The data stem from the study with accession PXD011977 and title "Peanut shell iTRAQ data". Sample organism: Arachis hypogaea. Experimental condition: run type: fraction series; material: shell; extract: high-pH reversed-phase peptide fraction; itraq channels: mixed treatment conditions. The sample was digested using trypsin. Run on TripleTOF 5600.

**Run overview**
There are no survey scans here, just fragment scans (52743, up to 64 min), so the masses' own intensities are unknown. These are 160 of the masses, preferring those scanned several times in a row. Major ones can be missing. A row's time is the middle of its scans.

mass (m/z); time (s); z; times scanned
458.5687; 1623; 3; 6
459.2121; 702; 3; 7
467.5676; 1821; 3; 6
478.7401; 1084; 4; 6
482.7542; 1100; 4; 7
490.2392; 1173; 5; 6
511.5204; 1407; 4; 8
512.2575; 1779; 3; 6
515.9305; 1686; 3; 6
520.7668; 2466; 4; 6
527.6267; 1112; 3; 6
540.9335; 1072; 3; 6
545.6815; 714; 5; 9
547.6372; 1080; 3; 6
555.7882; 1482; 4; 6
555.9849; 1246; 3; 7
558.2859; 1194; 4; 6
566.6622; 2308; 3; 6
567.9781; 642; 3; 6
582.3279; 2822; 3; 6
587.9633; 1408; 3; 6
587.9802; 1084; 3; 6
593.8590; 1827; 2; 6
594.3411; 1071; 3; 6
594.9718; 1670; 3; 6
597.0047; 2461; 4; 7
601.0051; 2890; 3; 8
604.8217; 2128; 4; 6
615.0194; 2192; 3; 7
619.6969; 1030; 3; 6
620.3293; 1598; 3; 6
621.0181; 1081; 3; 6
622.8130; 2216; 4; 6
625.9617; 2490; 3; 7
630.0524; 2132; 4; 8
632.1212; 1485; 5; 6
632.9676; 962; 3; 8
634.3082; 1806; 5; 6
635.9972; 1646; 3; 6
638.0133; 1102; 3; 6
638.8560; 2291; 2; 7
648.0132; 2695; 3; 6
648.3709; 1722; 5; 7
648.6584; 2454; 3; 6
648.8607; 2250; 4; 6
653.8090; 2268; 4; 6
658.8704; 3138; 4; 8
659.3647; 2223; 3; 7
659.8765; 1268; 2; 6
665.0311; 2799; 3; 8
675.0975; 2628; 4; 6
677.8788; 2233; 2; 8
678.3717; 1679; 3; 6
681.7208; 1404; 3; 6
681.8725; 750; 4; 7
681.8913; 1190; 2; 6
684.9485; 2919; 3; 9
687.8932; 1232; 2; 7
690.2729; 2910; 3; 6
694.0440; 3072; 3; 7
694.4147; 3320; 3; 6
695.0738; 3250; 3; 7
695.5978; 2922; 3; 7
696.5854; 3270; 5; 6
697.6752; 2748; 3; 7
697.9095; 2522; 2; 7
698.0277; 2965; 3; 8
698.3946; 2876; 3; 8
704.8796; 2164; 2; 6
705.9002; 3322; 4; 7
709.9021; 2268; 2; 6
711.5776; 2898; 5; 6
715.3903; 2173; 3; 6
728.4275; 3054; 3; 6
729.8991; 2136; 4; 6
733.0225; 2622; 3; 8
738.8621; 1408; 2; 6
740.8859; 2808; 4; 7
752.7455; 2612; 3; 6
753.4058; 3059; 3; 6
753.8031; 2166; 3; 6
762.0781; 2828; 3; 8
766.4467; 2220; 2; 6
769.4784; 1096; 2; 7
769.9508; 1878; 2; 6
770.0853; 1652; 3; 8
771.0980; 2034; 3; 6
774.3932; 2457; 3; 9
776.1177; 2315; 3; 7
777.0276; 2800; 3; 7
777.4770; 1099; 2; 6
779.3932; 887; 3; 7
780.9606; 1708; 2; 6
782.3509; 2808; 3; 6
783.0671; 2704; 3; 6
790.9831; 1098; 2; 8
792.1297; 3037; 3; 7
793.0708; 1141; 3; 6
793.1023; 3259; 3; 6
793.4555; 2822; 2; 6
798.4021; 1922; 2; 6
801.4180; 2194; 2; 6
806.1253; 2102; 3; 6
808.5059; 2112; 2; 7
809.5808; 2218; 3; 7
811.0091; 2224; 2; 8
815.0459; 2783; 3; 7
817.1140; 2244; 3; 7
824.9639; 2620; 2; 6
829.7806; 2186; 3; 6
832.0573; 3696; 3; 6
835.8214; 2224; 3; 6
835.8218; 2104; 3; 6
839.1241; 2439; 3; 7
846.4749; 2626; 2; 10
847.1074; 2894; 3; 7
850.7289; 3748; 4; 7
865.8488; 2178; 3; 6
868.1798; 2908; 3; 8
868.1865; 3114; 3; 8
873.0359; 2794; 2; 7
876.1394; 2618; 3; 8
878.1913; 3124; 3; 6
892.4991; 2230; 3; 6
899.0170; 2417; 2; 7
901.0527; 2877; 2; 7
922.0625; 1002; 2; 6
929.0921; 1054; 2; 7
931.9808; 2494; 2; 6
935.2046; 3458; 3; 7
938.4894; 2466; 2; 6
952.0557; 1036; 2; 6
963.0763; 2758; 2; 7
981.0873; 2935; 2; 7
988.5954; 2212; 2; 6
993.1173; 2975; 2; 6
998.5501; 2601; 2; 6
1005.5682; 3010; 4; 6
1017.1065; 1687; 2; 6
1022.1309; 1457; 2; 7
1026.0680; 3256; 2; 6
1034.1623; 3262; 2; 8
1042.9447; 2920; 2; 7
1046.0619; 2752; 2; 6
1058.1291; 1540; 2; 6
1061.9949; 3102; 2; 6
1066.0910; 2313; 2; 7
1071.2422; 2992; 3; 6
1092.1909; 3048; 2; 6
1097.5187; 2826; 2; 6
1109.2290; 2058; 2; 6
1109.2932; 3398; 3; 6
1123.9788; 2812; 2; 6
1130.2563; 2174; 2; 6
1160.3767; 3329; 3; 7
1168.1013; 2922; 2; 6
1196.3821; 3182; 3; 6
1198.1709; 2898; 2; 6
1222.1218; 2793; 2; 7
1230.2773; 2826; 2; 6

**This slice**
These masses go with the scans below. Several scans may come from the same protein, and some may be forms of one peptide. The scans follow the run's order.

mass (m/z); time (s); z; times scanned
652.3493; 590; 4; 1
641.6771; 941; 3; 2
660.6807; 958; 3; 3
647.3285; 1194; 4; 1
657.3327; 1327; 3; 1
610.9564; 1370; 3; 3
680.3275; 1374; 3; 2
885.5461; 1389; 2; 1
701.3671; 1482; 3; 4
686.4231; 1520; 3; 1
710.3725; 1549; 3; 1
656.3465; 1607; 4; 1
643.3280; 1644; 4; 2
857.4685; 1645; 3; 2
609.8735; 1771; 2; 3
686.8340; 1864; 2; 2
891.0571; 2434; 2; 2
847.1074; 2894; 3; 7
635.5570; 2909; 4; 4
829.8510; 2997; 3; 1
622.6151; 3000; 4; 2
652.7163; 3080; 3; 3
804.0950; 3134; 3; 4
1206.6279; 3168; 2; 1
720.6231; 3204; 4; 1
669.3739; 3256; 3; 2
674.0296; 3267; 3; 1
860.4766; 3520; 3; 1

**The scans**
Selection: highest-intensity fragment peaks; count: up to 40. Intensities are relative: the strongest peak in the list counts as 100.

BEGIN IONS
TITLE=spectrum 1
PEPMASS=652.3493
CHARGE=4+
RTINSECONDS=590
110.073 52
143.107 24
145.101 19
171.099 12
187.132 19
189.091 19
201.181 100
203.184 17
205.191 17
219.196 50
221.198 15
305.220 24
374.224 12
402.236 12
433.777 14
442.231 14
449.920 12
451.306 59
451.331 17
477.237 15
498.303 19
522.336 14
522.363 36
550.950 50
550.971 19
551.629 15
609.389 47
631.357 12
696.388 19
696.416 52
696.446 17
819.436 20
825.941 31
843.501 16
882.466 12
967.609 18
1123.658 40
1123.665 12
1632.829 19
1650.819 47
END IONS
Possible sequences: {"[+304.2054]-K[+304.2054]EEQHSTSDLFSSAK[+304.2054]": "99%"}
From: Nodulin-related protein 1 (Ahy_B03g062506, A0A444ZUV7)
Fragment ions: 110.073 immonium H | 433.777 b2++ | 449.920 b6+++ | 498.303 b3++ | 522.363 y2 | 550.950 b9+++ | 609.389 y3 | 696.416 y4 | 825.941 b9++ | 843.501 y5 | 882.466 b10++ | 967.609 a3 | 1123.658 b4 | 1632.829 b9-H2O

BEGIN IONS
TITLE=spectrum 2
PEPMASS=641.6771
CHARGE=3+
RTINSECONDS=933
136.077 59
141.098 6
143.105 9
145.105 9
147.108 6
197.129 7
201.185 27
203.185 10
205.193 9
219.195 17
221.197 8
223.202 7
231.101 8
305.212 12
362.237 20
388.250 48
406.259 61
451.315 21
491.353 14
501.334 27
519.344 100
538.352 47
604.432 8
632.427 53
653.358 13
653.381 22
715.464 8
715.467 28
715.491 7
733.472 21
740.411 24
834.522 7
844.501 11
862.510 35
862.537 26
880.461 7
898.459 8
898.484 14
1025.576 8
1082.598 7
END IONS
Possible sequences: {"[+304.2054]-TIITEYGTSDSK[+304.2054]": "99%"}
From: Alpha-1,4 glucan phosphorylase (Ahy_A10g047551, A0A445B2U3)
Fragment ions: 136.077 immonium Y | 305.212 intact tag | 406.259 b1 | 451.315 y1 | 491.353 a2 | 501.334 b2-H2O | 519.344 b2 | 538.352 y2 | 604.432 a3 | 632.427 b3 | 653.381 y3 | 715.467 b4-H2O | 733.472 b4 | 740.411 y4 | 834.522 a5 | 844.501 b5-H2O | 862.510 b5 | 880.461 y6-H2O | 898.484 y6 | 1025.576 b6 | 1082.598 b7

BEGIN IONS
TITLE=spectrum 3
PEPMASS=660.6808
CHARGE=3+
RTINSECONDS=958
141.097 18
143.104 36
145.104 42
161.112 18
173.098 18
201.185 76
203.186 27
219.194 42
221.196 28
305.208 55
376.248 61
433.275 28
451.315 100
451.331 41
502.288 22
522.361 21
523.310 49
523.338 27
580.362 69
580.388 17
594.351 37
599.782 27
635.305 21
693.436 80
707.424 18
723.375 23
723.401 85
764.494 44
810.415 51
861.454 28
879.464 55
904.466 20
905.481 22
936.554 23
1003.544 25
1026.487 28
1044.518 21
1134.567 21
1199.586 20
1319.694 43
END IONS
Possible sequences: {"[+304.2054]-AFAESSM[+15.9949]ATALEK[+304.2054]": "99%"}
From: Isocitrate dehydrogenase [NADP] (Ahy_A07g032256, A0A444YCA5)
Fragment ions: 305.208 intact tag | 376.248 b1 | 433.275 y5++ | 451.315 y1 | 523.310 b2 | 580.362 y2 | 594.351 b3 | 693.436 y3 | 723.401 b4 | 764.494 y4 | 810.415 b5 | 879.464 b6-H2O | 936.554 y6 | 1026.487 b7-H2O | 1044.518 b7

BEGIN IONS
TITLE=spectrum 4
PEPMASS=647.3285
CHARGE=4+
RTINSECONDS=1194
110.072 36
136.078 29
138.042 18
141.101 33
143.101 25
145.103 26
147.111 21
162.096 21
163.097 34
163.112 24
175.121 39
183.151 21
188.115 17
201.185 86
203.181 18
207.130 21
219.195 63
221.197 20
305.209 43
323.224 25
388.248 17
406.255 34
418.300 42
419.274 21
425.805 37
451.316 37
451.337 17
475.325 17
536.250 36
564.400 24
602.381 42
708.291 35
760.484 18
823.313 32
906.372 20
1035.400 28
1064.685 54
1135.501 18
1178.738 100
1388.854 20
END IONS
Possible sequences: {"[+304.2054]-IK[+304.2054]VDNPIVEM[+15.9949]DGDEMTR": "99%"}
From: Isocitrate dehydrogenase [NADP] (Ahy_A07g032256, A0A444YCA5)
Fragment ions: 175.121 y1 | 418.300 b1 | 425.805 b2++ | 536.250 y4 | 708.291 y6 | 823.313 y7 | 1035.400 y9-CH4SO | 1064.685 b4 | 1178.738 b5 | 1388.854 b7

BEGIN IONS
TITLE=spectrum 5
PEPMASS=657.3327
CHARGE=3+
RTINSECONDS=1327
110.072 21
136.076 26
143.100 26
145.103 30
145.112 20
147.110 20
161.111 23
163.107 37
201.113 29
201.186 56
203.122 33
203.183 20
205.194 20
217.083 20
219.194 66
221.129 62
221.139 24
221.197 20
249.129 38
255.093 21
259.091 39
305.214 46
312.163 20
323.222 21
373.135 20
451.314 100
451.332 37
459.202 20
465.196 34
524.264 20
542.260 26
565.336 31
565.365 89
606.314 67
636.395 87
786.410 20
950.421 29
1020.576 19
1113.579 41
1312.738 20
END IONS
Possible sequences: {"TFDTLEGADPSSLANK[+304.2054]": "85%"}
From: Thioredoxin domain-containing protein (Ahy_B03g063225, A0A444ZWJ4)
Fragment ions: 221.129 a2 | 305.214 intact tag | 373.135 int. EGAD | 451.314 y1 | 465.196 b4 | 565.365 y2 | 636.395 y3 | 950.421 b9

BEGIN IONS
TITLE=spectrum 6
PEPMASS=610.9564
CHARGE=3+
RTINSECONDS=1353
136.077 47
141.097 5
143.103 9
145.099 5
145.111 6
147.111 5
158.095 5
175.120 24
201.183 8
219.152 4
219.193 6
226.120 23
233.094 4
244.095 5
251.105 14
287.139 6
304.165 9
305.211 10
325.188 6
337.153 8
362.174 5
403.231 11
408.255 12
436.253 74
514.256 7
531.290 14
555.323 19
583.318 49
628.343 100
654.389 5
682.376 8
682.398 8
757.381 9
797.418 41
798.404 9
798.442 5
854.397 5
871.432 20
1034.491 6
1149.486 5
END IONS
Possible sequences: {"[+304.2054]-MFVDYNEPQVER": "99%"}
From: a variant or close relative of Aconitate hydratase (Ahy_A03g015651, A0A445E1C3)
Fragment ions: 136.077 immonium Y | 158.095 y1-NH3 | 175.120 y1 | 226.120 int. PQ | 244.095 int. NE | 287.139 y2-NH3 | 304.165 y2 | 305.211 intact tag | 325.188 int. PQV | 362.174 int. FVD | 403.231 y3 | 408.255 a1 | 436.253 b1 | 514.256 y4-NH3 | 531.290 y4 | 555.323 a2 | 583.318 b2 | 628.343 y5 | 654.389 a3 | 682.398 b3 | 757.381 y6 | 797.418 b4 | 854.397 y7-NH3 | 871.432 y7 | 1034.491 y8

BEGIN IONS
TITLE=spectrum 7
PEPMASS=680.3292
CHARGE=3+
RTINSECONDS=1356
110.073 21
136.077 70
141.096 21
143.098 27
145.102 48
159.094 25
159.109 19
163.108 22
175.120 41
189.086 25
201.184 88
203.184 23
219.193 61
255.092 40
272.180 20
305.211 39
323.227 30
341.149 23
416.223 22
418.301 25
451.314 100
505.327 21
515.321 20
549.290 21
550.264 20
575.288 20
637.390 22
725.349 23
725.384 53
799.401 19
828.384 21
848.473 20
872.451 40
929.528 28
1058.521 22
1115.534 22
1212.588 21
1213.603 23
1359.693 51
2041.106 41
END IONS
Possible sequences: {"[+304.2054]-DEMFPGGEFPNQNPR": "90%"}
From: Amine oxidase (Ahy_B03g068718, A0A445AAM6)
Fragment ions: 175.120 y1 | 272.180 y2 | 549.290 b2 | 725.384 y6 | 872.451 y7 | 1058.521 y9 | 1115.534 y10 | 1212.588 y11

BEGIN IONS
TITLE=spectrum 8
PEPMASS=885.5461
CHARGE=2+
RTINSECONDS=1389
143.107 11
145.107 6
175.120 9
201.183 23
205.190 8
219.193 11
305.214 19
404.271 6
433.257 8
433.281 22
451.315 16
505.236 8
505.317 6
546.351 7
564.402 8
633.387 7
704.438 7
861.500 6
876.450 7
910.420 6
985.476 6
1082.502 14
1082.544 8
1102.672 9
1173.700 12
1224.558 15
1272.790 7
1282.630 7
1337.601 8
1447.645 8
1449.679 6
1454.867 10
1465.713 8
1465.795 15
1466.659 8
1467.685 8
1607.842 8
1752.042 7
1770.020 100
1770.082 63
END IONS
Possible sequences: {"[+304.2054]-VTIESAEATLK[+304.2054]": "60%", "[+304.2054]-VNRRHTHIK[+304.2054] at M+1": "5%"}
Another sequence also explains some of the peaks.
From: a variant or close relative of Isocitrate dehydrogenase [NADP] (Ahy_A07g032256, A0A444YCA5), if the peptide is right
Fragment ions (top candidate): 305.214 intact tag | 451.315 y1 | 564.402 y2

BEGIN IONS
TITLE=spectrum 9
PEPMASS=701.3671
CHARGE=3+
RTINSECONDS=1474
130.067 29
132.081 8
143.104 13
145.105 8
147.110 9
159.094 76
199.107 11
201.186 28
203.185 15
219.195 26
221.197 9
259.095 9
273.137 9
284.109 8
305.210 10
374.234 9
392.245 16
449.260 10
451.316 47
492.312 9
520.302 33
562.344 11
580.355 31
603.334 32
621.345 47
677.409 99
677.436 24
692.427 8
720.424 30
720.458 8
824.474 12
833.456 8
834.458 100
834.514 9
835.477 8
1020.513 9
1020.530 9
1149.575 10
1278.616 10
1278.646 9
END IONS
Possible sequences: {"[+304.2054]-SGATVNWEEFPEK[+304.2054]": "99%"}
From: Alpha-1,4 glucan phosphorylase (Ahy_A10g047551, A0A445B2U3)
Fragment ions: 159.094 immonium W | 305.210 intact tag | 392.245 b1 | 449.260 b2 | 451.316 y1 | 492.312 a3 | 520.302 b3 | 562.344 y2-H2O | 580.355 y2 | 603.334 b4-H2O | 621.345 b4 | 677.409 y3 | 720.424 b5 | 824.474 y4 | 834.458 b6 | 1020.530 b7 | 1149.575 b8 | 1278.616 b9

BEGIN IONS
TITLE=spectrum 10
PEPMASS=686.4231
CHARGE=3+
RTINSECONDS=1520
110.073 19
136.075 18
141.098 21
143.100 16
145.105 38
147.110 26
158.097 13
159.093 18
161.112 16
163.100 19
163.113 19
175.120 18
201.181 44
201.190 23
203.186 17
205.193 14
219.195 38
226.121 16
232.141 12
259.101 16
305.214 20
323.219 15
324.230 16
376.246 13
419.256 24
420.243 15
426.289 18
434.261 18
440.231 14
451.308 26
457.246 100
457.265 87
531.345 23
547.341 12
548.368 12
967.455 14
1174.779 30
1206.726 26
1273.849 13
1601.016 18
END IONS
Possible sequences: {"[+304.2054]-NK[+304.2054]PILVVLDPQGR": "99%"}
From: Protein SIEVE ELEMENT OCCLUSION B (Ahy_B06g084955, A0A444YT49)
Fragment ions: 175.120 y1 | 232.141 y2 | 305.214 intact tag | 324.230 int. PIL | 419.256 b1 | 426.289 b2++ | 440.231 y4-NH3 | 457.246 y4 | 531.345 b4++ | 1174.779 b5 | 1206.726 y11 | 1273.849 b6 | 1601.016 b9

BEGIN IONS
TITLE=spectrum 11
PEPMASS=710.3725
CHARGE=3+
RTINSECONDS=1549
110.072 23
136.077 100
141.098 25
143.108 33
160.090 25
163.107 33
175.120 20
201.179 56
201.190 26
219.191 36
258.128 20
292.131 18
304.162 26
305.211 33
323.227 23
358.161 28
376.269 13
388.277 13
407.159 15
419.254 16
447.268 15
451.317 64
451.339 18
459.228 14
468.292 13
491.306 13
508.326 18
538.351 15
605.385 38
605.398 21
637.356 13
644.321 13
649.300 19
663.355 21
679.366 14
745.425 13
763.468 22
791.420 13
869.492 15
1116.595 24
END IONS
Possible sequences: unidentified

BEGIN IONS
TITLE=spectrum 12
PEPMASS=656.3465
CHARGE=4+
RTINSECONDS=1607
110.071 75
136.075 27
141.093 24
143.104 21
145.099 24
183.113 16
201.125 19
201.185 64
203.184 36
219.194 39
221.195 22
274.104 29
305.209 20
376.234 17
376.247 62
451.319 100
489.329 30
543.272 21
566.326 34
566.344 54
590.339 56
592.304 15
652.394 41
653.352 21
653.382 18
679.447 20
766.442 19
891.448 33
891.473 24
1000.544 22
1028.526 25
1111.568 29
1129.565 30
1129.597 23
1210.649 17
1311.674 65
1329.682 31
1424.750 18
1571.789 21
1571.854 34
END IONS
Possible sequences: {"[+304.2054]-AVDVSDHTVTLEVTGDLDK[+304.2054]": "90%"}
From: ACT domain-containing protein (Ahy_A03g010705, A0A445DN93)
Fragment ions: 110.071 immonium H | 274.104 int. TGD | 305.209 intact tag | 376.247 b1 | 451.319 y1 | 566.344 y2 | 590.339 b3 | 891.473 b6 | 1028.526 b7 | 1111.568 b8-H2O | 1129.565 b8 | 1210.649 b9-H2O | 1311.674 b10-H2O | 1329.682 b10 | 1424.750 b11-H2O | 1571.789 b12

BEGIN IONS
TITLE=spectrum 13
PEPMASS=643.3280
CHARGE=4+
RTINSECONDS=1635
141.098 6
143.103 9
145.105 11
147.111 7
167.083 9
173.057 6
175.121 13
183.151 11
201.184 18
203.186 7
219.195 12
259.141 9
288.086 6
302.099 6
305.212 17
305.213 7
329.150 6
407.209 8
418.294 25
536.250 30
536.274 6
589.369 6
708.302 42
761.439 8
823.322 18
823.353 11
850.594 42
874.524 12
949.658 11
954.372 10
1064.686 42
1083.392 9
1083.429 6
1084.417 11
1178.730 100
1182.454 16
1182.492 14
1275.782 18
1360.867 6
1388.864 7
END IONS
Relative to scan 4, this peptide measures about 16.00 Da lighter. Recurring here: scan 4's b1, b4, b5, b7, y1, y4, y6 and y7.
Possible sequences: {"[+304.2054]-IK[+304.2054]VDNPIVEMDGDEMTR": "99%"}
From: Isocitrate dehydrogenase [NADP] (Ahy_A07g032256, A0A444YCA5)
Fragment ions: 175.121 y1 | 259.141 y2-NH3 | 302.099 int. GDE | 305.212 intact tag | 407.209 y3 | 418.294 b1 | 536.250 y4 | 708.302 y6 | 761.439 int. K[+304.2054]VDN | 823.322 y7 | 850.594 b2 | 874.524 b10++ | 949.658 b3 | 954.372 y8 | 1064.686 b4 | 1083.392 y9 | 1178.730 b5 | 1182.492 y10 | 1275.782 b6 | 1360.867 a7 | 1388.864 b7

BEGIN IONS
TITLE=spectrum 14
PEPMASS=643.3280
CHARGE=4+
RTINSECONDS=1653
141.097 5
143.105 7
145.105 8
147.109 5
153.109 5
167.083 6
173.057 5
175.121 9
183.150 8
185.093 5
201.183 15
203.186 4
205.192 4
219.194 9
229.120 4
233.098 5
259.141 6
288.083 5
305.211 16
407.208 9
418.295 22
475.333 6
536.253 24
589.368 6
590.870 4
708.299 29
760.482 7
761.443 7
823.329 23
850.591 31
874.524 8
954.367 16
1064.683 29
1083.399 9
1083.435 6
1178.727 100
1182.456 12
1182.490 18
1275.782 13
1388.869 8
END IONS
The same precursor as scan 13 and at about the same time. Recurring here: scan 13's y1, y3, y4, y6, y7, y8, y9 and y10.
Possible sequences: {"[+304.2054]-IK[+304.2054]VDNPIVEMDGDEMTR": "99%"}
From: Isocitrate dehydrogenase [NADP] (Ahy_A07g032256, A0A444YCA5)
Fragment ions: 173.057 int. DG | 175.121 y1 | 229.120 int. VE | 259.141 y2-NH3 | 288.083 int. DGD | 305.211 intact tag | 407.208 y3 | 418.295 b1 | 475.333 b3++ | 536.253 y4 | 708.299 y6 | 761.443 int. K[+304.2054]VDN | 823.329 y7 | 850.591 b2 | 874.524 b10++ | 954.367 y8 | 1064.683 b4 | 1083.399 y9 | 1178.727 b5 | 1182.490 y10 | 1275.782 b6 | 1388.869 b7

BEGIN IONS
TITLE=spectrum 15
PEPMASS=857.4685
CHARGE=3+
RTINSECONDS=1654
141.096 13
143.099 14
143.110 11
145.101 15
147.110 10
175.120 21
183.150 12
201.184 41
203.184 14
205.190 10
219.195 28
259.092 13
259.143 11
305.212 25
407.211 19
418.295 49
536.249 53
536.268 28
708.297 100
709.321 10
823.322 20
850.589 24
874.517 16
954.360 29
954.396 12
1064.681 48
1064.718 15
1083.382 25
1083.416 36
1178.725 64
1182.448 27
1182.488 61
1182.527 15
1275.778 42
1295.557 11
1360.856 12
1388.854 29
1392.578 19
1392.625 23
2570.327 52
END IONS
Same neutral mass as scan 13, at another charge and at about the same time. Recurring here: scan 13's y1, y3, y4, y6, y7, y8, y9 and y10.
Possible sequences: {"[+304.2054]-IK[+304.2054]VDNPIVEMDGDEMTR": "99%"}
From: Isocitrate dehydrogenase [NADP] (Ahy_A07g032256, A0A444YCA5)
Fragment ions: 175.120 y1 | 259.143 y2-NH3 | 305.212 intact tag | 407.211 y3 | 418.295 b1 | 536.249 y4 | 708.297 y6 | 823.322 y7 | 850.589 b2 | 874.517 b10++ | 954.360 y8 | 1064.681 b4 | 1083.416 y9 | 1178.725 b5 | 1182.488 y10 | 1275.778 b6 | 1295.557 y11 | 1388.854 b7 | 1392.625 y12 | 2570.327 prec

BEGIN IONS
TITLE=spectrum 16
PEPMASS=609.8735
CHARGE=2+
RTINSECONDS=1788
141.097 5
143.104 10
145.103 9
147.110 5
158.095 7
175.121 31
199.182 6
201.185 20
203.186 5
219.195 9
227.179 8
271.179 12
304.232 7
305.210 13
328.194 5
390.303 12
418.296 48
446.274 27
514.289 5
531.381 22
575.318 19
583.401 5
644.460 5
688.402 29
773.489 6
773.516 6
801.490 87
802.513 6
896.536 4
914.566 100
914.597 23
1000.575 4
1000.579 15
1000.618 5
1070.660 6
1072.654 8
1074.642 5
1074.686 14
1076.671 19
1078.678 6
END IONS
Possible sequences: {"[+304.2054]-ILLESALR": "50%", "[+304.2054]-ILLESAIR": "50%"}
I/L variants: identical fragment masses.
From: Aconitate hydratase (Ahy_A03g015651, A0A445E1C3)
Fragment ions (top candidate): 158.095 y1-NH3 | 175.121 y1 | 271.179 y2-NH3 | 390.303 a1 | 418.296 b1 | 446.274 y4 | 531.381 b2 | 575.318 y5 | 644.460 b3 | 688.402 y6 | 773.516 b4 | 801.490 y7

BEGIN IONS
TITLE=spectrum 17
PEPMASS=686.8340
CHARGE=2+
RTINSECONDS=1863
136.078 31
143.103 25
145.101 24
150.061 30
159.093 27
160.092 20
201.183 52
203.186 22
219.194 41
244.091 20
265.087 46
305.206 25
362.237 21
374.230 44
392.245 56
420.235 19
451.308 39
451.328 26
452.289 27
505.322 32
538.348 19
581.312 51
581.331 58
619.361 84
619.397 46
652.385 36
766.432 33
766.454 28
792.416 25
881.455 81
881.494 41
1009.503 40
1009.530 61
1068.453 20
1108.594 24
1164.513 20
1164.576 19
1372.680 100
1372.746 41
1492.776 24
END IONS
Possible sequences: {"[+304.2054]-SINFDQVDM": "99%"}
From: ABC-type xenobiotic transporter (Ahy_A10g051313, A0A445BCC1)
Fragment ions: 150.061 y1 | 265.087 y2 | 392.245 b1 | 505.322 b2 | 619.361 b3 | 766.432 b4 | 881.455 b5 | 1009.530 b6 | 1108.594 b7 | 1372.680 prec

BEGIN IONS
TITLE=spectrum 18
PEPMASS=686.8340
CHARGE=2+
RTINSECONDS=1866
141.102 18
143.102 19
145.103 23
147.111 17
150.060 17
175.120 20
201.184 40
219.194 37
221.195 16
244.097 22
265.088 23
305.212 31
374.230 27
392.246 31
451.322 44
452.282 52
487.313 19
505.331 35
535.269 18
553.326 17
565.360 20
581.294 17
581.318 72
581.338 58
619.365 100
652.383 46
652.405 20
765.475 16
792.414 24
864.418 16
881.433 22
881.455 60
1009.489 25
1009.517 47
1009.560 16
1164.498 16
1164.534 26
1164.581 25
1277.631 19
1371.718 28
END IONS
Same precursor as scan 17 and at about the same time. The peaks in common include scan 17's b1, b2, b3, b5, b6, y1 and y2.
Possible sequences: {"[+304.2054]-SINFDQVDM": "99%"}
From: ABC-type xenobiotic transporter (Ahy_A10g051313, A0A445BCC1)
Fragment ions: 150.060 y1 | 265.088 y2 | 305.212 intact tag | 392.246 b1 | 487.313 b2-H2O | 505.331 b2 | 619.365 b3 | 881.455 b5 | 1009.517 b6

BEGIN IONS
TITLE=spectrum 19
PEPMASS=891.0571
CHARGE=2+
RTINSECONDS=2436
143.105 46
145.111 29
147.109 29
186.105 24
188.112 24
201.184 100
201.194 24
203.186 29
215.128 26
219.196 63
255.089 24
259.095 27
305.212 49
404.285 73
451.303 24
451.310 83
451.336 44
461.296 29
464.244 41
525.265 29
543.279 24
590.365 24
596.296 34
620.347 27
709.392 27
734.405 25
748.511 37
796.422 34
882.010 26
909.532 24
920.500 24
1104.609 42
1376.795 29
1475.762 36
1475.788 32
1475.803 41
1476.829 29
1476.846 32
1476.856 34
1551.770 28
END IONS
Possible sequences: {"[+304.2054]-VGEGSWIALIK[+304.2054]": "99%"}
From: glutathione transferase (Ahy_B10g106563, A0A444XBF2)
Fragment ions: 305.212 intact tag | 404.285 b1 | 451.310 y1 | 461.296 b2 | 734.405 b5 | 748.511 y4 | 1104.609 b8

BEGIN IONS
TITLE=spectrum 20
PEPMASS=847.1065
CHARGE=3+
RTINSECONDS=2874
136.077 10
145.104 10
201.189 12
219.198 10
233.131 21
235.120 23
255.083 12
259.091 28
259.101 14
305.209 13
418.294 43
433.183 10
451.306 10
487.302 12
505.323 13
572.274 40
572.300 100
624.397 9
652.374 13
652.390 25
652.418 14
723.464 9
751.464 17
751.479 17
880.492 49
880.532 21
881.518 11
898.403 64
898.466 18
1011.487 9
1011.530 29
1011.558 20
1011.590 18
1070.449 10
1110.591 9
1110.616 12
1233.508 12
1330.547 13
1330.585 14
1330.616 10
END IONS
Possible sequences: {"[+304.2054]-LSFVEMVVPYGDPNDPHYR": "99%"}
From: Amine oxidase (Ahy_B03g068718, A0A445AAM6)
Fragment ions: 136.077 immonium Y | 305.209 intact tag | 418.294 b1 | 505.323 b2 | 572.300 y4 | 624.397 a3 | 652.390 b3 | 723.464 a4 | 751.464 b4 | 880.492 b5 | 898.403 y7 | 1011.558 b6 | 1070.449 y9 | 1110.616 b7 | 1233.508 y10 | 1330.585 y11

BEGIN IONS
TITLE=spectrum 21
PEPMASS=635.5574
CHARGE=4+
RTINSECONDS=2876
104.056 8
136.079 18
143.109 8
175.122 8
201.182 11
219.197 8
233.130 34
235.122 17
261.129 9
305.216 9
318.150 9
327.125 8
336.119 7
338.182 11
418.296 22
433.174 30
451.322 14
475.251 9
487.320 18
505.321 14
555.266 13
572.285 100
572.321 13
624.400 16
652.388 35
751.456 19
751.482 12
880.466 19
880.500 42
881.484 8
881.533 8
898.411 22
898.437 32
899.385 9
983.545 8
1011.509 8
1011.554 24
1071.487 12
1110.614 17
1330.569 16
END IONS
Same neutral mass as scan 20, in a different charge state and at about the same time. Shared peaks include that scan's b2, b3, b4, b5, b6, b7, y7 and y11.
Possible sequences: {"[+304.2054]-LSFVEMVVPYGDPNDPHYR": "99%"}
From: Amine oxidase (Ahy_B03g068718, A0A445AAM6)
Fragment ions: 175.122 y1 | 327.125 int. DPN | 336.119 int. YGD | 338.182 y2 | 418.296 b1 | 487.320 b2-H2O | 505.321 b2 | 555.266 y4-NH3 | 572.285 y4 | 624.400 a3 | 652.388 b3 | 751.456 b4 | 880.500 b5 | 898.411 y7 | 983.545 a6 | 1011.554 b6 | 1110.614 b7 | 1330.569 y11

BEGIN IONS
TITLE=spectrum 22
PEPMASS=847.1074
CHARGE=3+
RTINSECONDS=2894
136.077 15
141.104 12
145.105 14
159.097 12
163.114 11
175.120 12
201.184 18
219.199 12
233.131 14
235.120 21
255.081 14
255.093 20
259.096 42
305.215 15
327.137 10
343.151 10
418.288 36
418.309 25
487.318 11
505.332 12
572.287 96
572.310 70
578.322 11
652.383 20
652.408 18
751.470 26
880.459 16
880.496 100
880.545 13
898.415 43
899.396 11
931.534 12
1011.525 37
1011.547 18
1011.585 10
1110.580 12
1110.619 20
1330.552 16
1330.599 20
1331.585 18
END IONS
The same precursor as scan 20 and at about the same time. The peaks in common include scan 20's b2, b4, b5, b6, b7, y4, y7 and y11.
Possible sequences: {"[+304.2054]-LSFVEMVVPYGDPNDPHYR": "99%"}
From: Amine oxidase (Ahy_B03g068718, A0A445AAM6)
Fragment ions: 136.077 immonium Y | 175.120 y1 | 235.120 int. PH | 305.215 intact tag | 418.288 b1 | 487.318 b2-H2O | 505.332 b2 | 572.287 y4 | 652.408 b3 | 751.470 b4 | 880.496 b5 | 898.415 y7 | 1011.547 b6 | 1110.619 b7 | 1330.599 y11

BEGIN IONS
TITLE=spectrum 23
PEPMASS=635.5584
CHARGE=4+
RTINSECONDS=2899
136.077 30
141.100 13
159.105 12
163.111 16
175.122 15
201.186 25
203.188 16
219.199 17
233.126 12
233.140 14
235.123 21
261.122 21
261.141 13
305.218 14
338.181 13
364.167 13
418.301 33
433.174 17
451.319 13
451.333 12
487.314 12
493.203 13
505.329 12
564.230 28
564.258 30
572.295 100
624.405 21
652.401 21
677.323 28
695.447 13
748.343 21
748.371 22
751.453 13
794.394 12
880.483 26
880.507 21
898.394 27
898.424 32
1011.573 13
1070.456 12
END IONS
The same precursor as scan 21 and at about the same time. The peaks in common include that scan's b2, b3, b4, b5, y1, y2, y4 and y7.
Possible sequences: {"[+304.2054]-LSFVEMVVPYGDPNDPHYR": "99%"}
From: Amine oxidase (Ahy_B03g068718, A0A445AAM6)
Fragment ions: 136.077 immonium Y | 175.122 y1 | 233.126 int. PY-CO | 261.122 int. PY | 338.181 y2 | 418.301 b1 | 433.174 int. PYGD | 487.314 b2-H2O | 505.329 b2 | 572.295 y4 | 624.405 a3 | 652.401 b3 | 751.453 b4 | 880.507 b5 | 898.424 y7 | 1070.456 y9

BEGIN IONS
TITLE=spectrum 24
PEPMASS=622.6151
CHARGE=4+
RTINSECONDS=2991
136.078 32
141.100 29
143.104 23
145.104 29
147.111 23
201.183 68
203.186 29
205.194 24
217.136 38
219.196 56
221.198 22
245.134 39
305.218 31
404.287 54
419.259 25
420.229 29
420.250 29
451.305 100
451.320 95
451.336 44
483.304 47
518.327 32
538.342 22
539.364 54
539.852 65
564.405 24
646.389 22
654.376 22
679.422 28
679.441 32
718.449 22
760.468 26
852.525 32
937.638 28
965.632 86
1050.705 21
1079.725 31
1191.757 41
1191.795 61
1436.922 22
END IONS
Possible sequences: {"[+304.2054]-DK[+304.2054]LILPFMELDIK[+304.2054]": "99%"}
From: Isocitrate dehydrogenase [NADP] (Ahy_A07g032256, A0A444YCA5)
Fragment ions: 451.320 y1 | 539.852 b4++ | 564.405 y2 | 679.422 y3 | 718.449 b7++ | 852.525 b2 | 937.638 a3 | 965.632 b3 | 1191.795 b5

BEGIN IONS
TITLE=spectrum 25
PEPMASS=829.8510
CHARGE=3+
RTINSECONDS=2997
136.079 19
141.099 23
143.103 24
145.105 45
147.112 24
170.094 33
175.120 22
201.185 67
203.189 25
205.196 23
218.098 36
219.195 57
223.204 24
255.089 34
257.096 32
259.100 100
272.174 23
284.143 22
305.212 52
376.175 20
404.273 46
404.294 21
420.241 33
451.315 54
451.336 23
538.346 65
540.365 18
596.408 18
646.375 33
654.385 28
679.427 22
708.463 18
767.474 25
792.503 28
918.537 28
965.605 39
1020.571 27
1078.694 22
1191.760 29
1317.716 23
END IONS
Possible sequences: {"[+304.2054]-DK[+304.2054]LILPFMELDIK[+304.2054]": "99%"}
From: Isocitrate dehydrogenase [NADP] (Ahy_A07g032256, A0A444YCA5)
Fragment ions: 305.212 intact tag | 420.241 b1 | 451.315 y1 | 596.408 b5++ | 679.427 y3 | 792.503 y4 | 965.605 b3 | 1078.694 b4

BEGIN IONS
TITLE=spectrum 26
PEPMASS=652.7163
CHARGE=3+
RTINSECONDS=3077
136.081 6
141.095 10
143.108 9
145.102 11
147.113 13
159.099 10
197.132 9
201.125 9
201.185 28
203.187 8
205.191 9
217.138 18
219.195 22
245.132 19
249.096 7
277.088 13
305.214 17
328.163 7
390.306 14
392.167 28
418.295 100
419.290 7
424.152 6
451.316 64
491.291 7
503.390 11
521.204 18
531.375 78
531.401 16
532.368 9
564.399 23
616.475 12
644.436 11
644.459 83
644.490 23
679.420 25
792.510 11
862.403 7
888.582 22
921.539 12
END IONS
Relative to scan 24, the neutral mass is about 531.30 Da lighter. Recurring here: that scan's y1, y2 and y3.
Possible sequences: {"[+304.2054]-LILPFM[+15.9949]ELDIK[+304.2054]": "99%"}
From: Isocitrate dehydrogenase [NADP] (Ahy_A07g032256, A0A444YCA5)
Fragment ions: 418.295 b1 | 424.152 int. FM[+15.9949]E | 451.316 y1 | 521.204 int. PFM[+15.9949]E | 531.375 b2 | 564.399 y2 | 644.459 b3 | 679.420 y3 | 792.510 y4 | 888.582 b5

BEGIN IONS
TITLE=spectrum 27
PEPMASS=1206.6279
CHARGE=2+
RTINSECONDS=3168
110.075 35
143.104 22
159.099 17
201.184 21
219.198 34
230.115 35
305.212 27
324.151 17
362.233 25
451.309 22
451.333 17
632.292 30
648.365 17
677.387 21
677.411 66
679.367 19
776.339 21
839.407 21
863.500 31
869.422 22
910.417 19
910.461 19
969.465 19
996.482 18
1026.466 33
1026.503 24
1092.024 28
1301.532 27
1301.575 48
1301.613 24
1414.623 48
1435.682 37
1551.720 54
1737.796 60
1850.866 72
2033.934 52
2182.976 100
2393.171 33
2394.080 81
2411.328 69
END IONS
Possible sequences: {"[+304.2054]-DEVFN[+0.9840]SFYQLWPEK[+304.2054] at M+1": "30%", "[+304.2054]-DEVFNSFYQ[+0.9840]LWPEK[+304.2054] at M+1": "15%", "[+304.2054]-DEVFNSFYQLWPEK[+304.2054] at M+2": "5%"}
Deamidation and a 13C precursor both add about 1 Da.
From: Alpha-1,4 glucan phosphorylase (Ahy_A10g047551, A0A445B2U3), if the peptide is right
Fragment ions (top candidate): 305.212 intact tag | 677.411 y3 | 863.500 y4 | 910.461 b5 | 1435.682 b9

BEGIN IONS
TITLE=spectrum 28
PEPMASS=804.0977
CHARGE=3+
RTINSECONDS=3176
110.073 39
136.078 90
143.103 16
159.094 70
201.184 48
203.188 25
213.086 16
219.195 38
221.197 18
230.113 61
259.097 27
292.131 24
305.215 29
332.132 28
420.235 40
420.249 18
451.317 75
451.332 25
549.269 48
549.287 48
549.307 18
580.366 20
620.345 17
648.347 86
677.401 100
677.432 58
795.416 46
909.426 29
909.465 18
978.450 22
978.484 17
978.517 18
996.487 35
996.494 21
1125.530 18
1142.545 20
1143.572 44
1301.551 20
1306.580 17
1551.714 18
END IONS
Possible sequences: {"[+304.2054]-DEVFNSFYQLWPEK[+304.2054]": "99%"}
From: Alpha-1,4 glucan phosphorylase (Ahy_A10g047551, A0A445B2U3)
Fragment ions: 136.078 immonium Y | 159.094 immonium W | 292.131 int. YQ | 305.215 intact tag | 420.235 b1 | 451.317 y1 | 549.287 b2 | 580.366 y2 | 620.345 a3 | 648.347 b3 | 677.401 y3 | 795.416 b4 | 909.465 b5 | 978.484 b6-H2O | 996.494 b6 | 1125.530 b7-H2O | 1143.572 b7

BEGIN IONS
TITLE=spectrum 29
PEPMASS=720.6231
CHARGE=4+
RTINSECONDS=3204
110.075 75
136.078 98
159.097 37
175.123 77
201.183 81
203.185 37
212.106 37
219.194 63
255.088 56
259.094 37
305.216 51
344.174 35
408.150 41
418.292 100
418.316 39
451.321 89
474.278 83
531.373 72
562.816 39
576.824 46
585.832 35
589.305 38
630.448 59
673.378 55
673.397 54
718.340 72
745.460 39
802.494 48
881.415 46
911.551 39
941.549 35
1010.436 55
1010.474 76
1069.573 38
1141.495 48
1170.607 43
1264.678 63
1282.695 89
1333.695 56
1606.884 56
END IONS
Possible sequences: {"[+304.2054]-IIVN[+0.9840]GHANTGLQTLMEYEDIWR at M+1": "90%"}
From: Protein SIEVE ELEMENT OCCLUSION B (Ahy_B06g084955, A0A444YT49)
Fragment ions: 136.078 immonium Y | 344.174 y2-NH3 | 418.292 b1 | 474.278 y3 | 531.373 b2 | 562.816 b8++ | 589.305 y4 | 630.448 b3 | 718.340 y5 | 745.460 b4 | 802.494 b5 | 881.415 y6 | 1010.474 y7 | 1141.495 y8 | 1264.678 b10-H2O | 1282.695 b10 | 1606.884 b13-H2O

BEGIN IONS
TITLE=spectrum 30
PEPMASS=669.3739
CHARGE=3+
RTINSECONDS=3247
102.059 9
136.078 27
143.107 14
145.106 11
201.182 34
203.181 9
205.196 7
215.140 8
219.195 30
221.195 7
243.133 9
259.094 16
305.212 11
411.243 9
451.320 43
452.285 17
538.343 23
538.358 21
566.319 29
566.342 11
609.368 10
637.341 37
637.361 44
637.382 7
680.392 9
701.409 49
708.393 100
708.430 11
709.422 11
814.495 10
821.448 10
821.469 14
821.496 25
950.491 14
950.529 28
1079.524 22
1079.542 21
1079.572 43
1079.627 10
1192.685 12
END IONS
Possible sequences: {"[+304.2054]-FNAAIEELLYSK[+304.2054]": "99%"}
From: Sucrose synthase (Ahy_A03g011257, A0A445DQ72)
Fragment ions: 136.078 immonium Y | 215.140 int. IE-CO | 243.133 int. IE | 305.212 intact tag | 451.320 y1 | 452.285 b1 | 538.343 y2 | 566.319 b2 | 609.368 a3 | 637.361 b3 | 701.409 y3 | 708.393 b4 | 814.495 y4 | 821.469 b5 | 950.529 b6 | 1079.572 b7

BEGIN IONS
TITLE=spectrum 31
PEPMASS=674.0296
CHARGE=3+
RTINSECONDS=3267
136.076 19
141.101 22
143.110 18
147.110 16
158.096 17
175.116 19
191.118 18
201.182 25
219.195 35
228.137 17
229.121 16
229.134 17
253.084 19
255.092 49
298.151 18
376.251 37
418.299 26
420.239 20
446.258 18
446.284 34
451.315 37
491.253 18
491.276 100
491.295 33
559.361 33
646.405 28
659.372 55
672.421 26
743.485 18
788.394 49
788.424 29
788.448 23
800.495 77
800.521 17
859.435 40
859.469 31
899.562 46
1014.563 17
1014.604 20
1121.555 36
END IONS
Possible sequences: {"[+304.2054]-ADPAEAFDVGAILSIAR": "99%"}
From: Vacuolar protein 14 C-terminal Fig4-binding domain-containing protein (Ahy_B03g062460, A0A444ZUB6)
Fragment ions: 158.096 y1-NH3 | 175.116 y1 | 228.137 int. VGA | 229.134 y2-NH3 | 376.251 b1 | 491.276 b2 | 559.361 y5 | 659.372 b4 | 743.485 y7 | 788.424 b5 | 800.495 y8 | 859.435 b6 | 899.562 y9 | 1014.604 y10 | 1121.555 b8

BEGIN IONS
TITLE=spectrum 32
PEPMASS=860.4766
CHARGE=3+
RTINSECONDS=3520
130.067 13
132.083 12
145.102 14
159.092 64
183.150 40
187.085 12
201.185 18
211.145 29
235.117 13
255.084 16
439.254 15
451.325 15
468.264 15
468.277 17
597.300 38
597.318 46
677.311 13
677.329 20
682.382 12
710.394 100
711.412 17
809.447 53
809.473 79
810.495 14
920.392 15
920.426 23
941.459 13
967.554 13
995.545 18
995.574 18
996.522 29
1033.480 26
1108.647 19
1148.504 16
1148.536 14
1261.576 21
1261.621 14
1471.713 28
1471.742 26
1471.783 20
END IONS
Possible sequences: {"[+304.2054]-YELVWIPILDLNEGESTQR": "99%"}
From: Protein SIEVE ELEMENT OCCLUSION B (Ahy_B06g084955, A0A444YT49)
Fragment ions: 159.092 immonium W | 183.150 int. IP-CO | 211.145 int. IP | 439.254 int. PILD | 468.277 b1 | 597.318 b2 | 677.329 y6 | 710.394 b3 | 809.473 b4 | 920.392 y8 | 967.554 a5 | 995.545 b5 | 1033.480 y9 | 1108.647 b6 | 1148.504 y10 | 1261.621 y11 | 1471.742 y13

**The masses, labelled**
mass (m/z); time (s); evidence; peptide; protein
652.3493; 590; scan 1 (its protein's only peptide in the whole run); [+304.2054]-K[+304.2054]EEQHSTSDLFSSAK[+304.2054]; Nodulin-related protein 1 (A0A444ZUV7) (rests on one peptide)
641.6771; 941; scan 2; [+304.2054]-TIITEYGTSDSK[+304.2054]; Alpha-1,4 glucan phosphorylase (A0A445B2U3)
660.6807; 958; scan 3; [+304.2054]-AFAESSM[+15.9949]ATALEK[+304.2054]; Isocitrate dehydrogenase [NADP] (A0A444YCA5)
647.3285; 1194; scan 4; [+304.2054]-IK[+304.2054]VDNPIVEM[+15.9949]DGDEMTR; Isocitrate dehydrogenase [NADP] (A0A444YCA5)
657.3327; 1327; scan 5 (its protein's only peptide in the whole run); TFDTLEGADPSSLANK[+304.2054]; Thioredoxin domain-containing protein (A0A444ZWJ4) (rests on one peptide)
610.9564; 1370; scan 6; [+304.2054]-MFVDYNEPQVER; a variant or close relative of Aconitate hydratase (A0A445E1C3)
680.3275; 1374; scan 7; [+304.2054]-DEMFPGGEFPNQNPR; Amine oxidase (A0A445AAM6)
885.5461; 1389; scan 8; [+304.2054]-VTIESAEATLK[+304.2054] (uncertain); a variant or close relative of Isocitrate dehydrogenase [NADP] (A0A444YCA5), if the peptide is right
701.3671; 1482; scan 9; [+304.2054]-SGATVNWEEFPEK[+304.2054]; Alpha-1,4 glucan phosphorylase (A0A445B2U3)
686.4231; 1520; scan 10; [+304.2054]-NK[+304.2054]PILVVLDPQGR; Protein SIEVE ELEMENT OCCLUSION B (A0A444YT49)
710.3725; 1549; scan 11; no label; -
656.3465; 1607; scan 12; [+304.2054]-AVDVSDHTVTLEVTGDLDK[+304.2054]; ACT domain-containing protein (A0A445DN93)
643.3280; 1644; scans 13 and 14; [+304.2054]-IK[+304.2054]VDNPIVEMDGDEMTR; Isocitrate dehydrogenase [NADP] (A0A444YCA5)
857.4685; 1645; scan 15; [+304.2054]-IK[+304.2054]VDNPIVEMDGDEMTR; Isocitrate dehydrogenase [NADP] (A0A444YCA5)
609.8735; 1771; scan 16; [+304.2054]-ILLESALR (I or L uncertain); Aconitate hydratase (A0A445E1C3)
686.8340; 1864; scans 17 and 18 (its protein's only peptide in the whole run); [+304.2054]-SINFDQVDM; ABC-type xenobiotic transporter (A0A445BCC1) (rests on one peptide)
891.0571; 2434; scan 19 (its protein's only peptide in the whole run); [+304.2054]-VGEGSWIALIK[+304.2054]; glutathione transferase (A0A444XBF2) (rests on one peptide)
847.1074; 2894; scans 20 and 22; [+304.2054]-LSFVEMVVPYGDPNDPHYR; Amine oxidase (A0A445AAM6)
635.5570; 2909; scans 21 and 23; [+304.2054]-LSFVEMVVPYGDPNDPHYR; Amine oxidase (A0A445AAM6)
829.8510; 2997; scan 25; [+304.2054]-DK[+304.2054]LILPFMELDIK[+304.2054]; Isocitrate dehydrogenase [NADP] (A0A444YCA5)
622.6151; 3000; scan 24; [+304.2054]-DK[+304.2054]LILPFMELDIK[+304.2054]; Isocitrate dehydrogenase [NADP] (A0A444YCA5)
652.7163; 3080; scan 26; [+304.2054]-LILPFM[+15.9949]ELDIK[+304.2054]; Isocitrate dehydrogenase [NADP] (A0A444YCA5)
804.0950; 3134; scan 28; [+304.2054]-DEVFNSFYQLWPEK[+304.2054]; Alpha-1,4 glucan phosphorylase (A0A445B2U3)
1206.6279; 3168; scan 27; [+304.2054]-DEVFN[+0.9840]SFYQLWPEK[+304.2054] at M+1 (only a guess); Alpha-1,4 glucan phosphorylase (A0A445B2U3), if the peptide is right
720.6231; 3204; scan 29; [+304.2054]-IIVN[+0.9840]GHANTGLQTLMEYEDIWR at M+1; Protein SIEVE ELEMENT OCCLUSION B (A0A444YT49)
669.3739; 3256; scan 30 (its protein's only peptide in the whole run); [+304.2054]-FNAAIEELLYSK[+304.2054]; Sucrose synthase (A0A445DQ72) (rests on one peptide)
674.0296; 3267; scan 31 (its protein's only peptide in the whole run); [+304.2054]-ADPAEAFDVGAILSIAR; Vacuolar protein 14 C-terminal Fig4-binding domain-containing protein (A0A444ZUB6) (rests on one peptide)
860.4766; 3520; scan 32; [+304.2054]-YELVWIPILDLNEGESTQR; Protein SIEVE ELEMENT OCCLUSION B (A0A444YT49)

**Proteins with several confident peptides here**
- Scans 2, 9 and 28: 3 peptides of Alpha-1,4 glucan phosphorylase (Ahy_A10g047551, A0A445B2U3). These scans cover residues 396-408, 489-500 and 607-620 of its 981 residues. Scan 27 may belong here too.
- Scans 3, 4, 13, 14, 15, 24, 25 and 26: 4 peptides of Isocitrate dehydrogenase [NADP] (Ahy_A07g032256, A0A444YCA5). These scans cover residues 6-22, 30-42 and 192-204 of its 411 residues. Scan 8 may belong here too.
- Scans 6 and 16: 2 peptides of Aconitate hydratase (Ahy_A03g015651, A0A445E1C3) or of its close relatives.
- Scans 7, 20, 21, 22 and 23: 2 peptides of Amine oxidase (Ahy_B03g068718, A0A445AAM6). These scans cover residues 399-417 and 678-692 of its 787 residues.
- Scans 10, 29 and 32: 3 peptides of Protein SIEVE ELEMENT OCCLUSION B (Ahy_B06g084955, A0A444YT49). These scans cover residues 391-409, 448-460 and 635-656 of its 735 residues.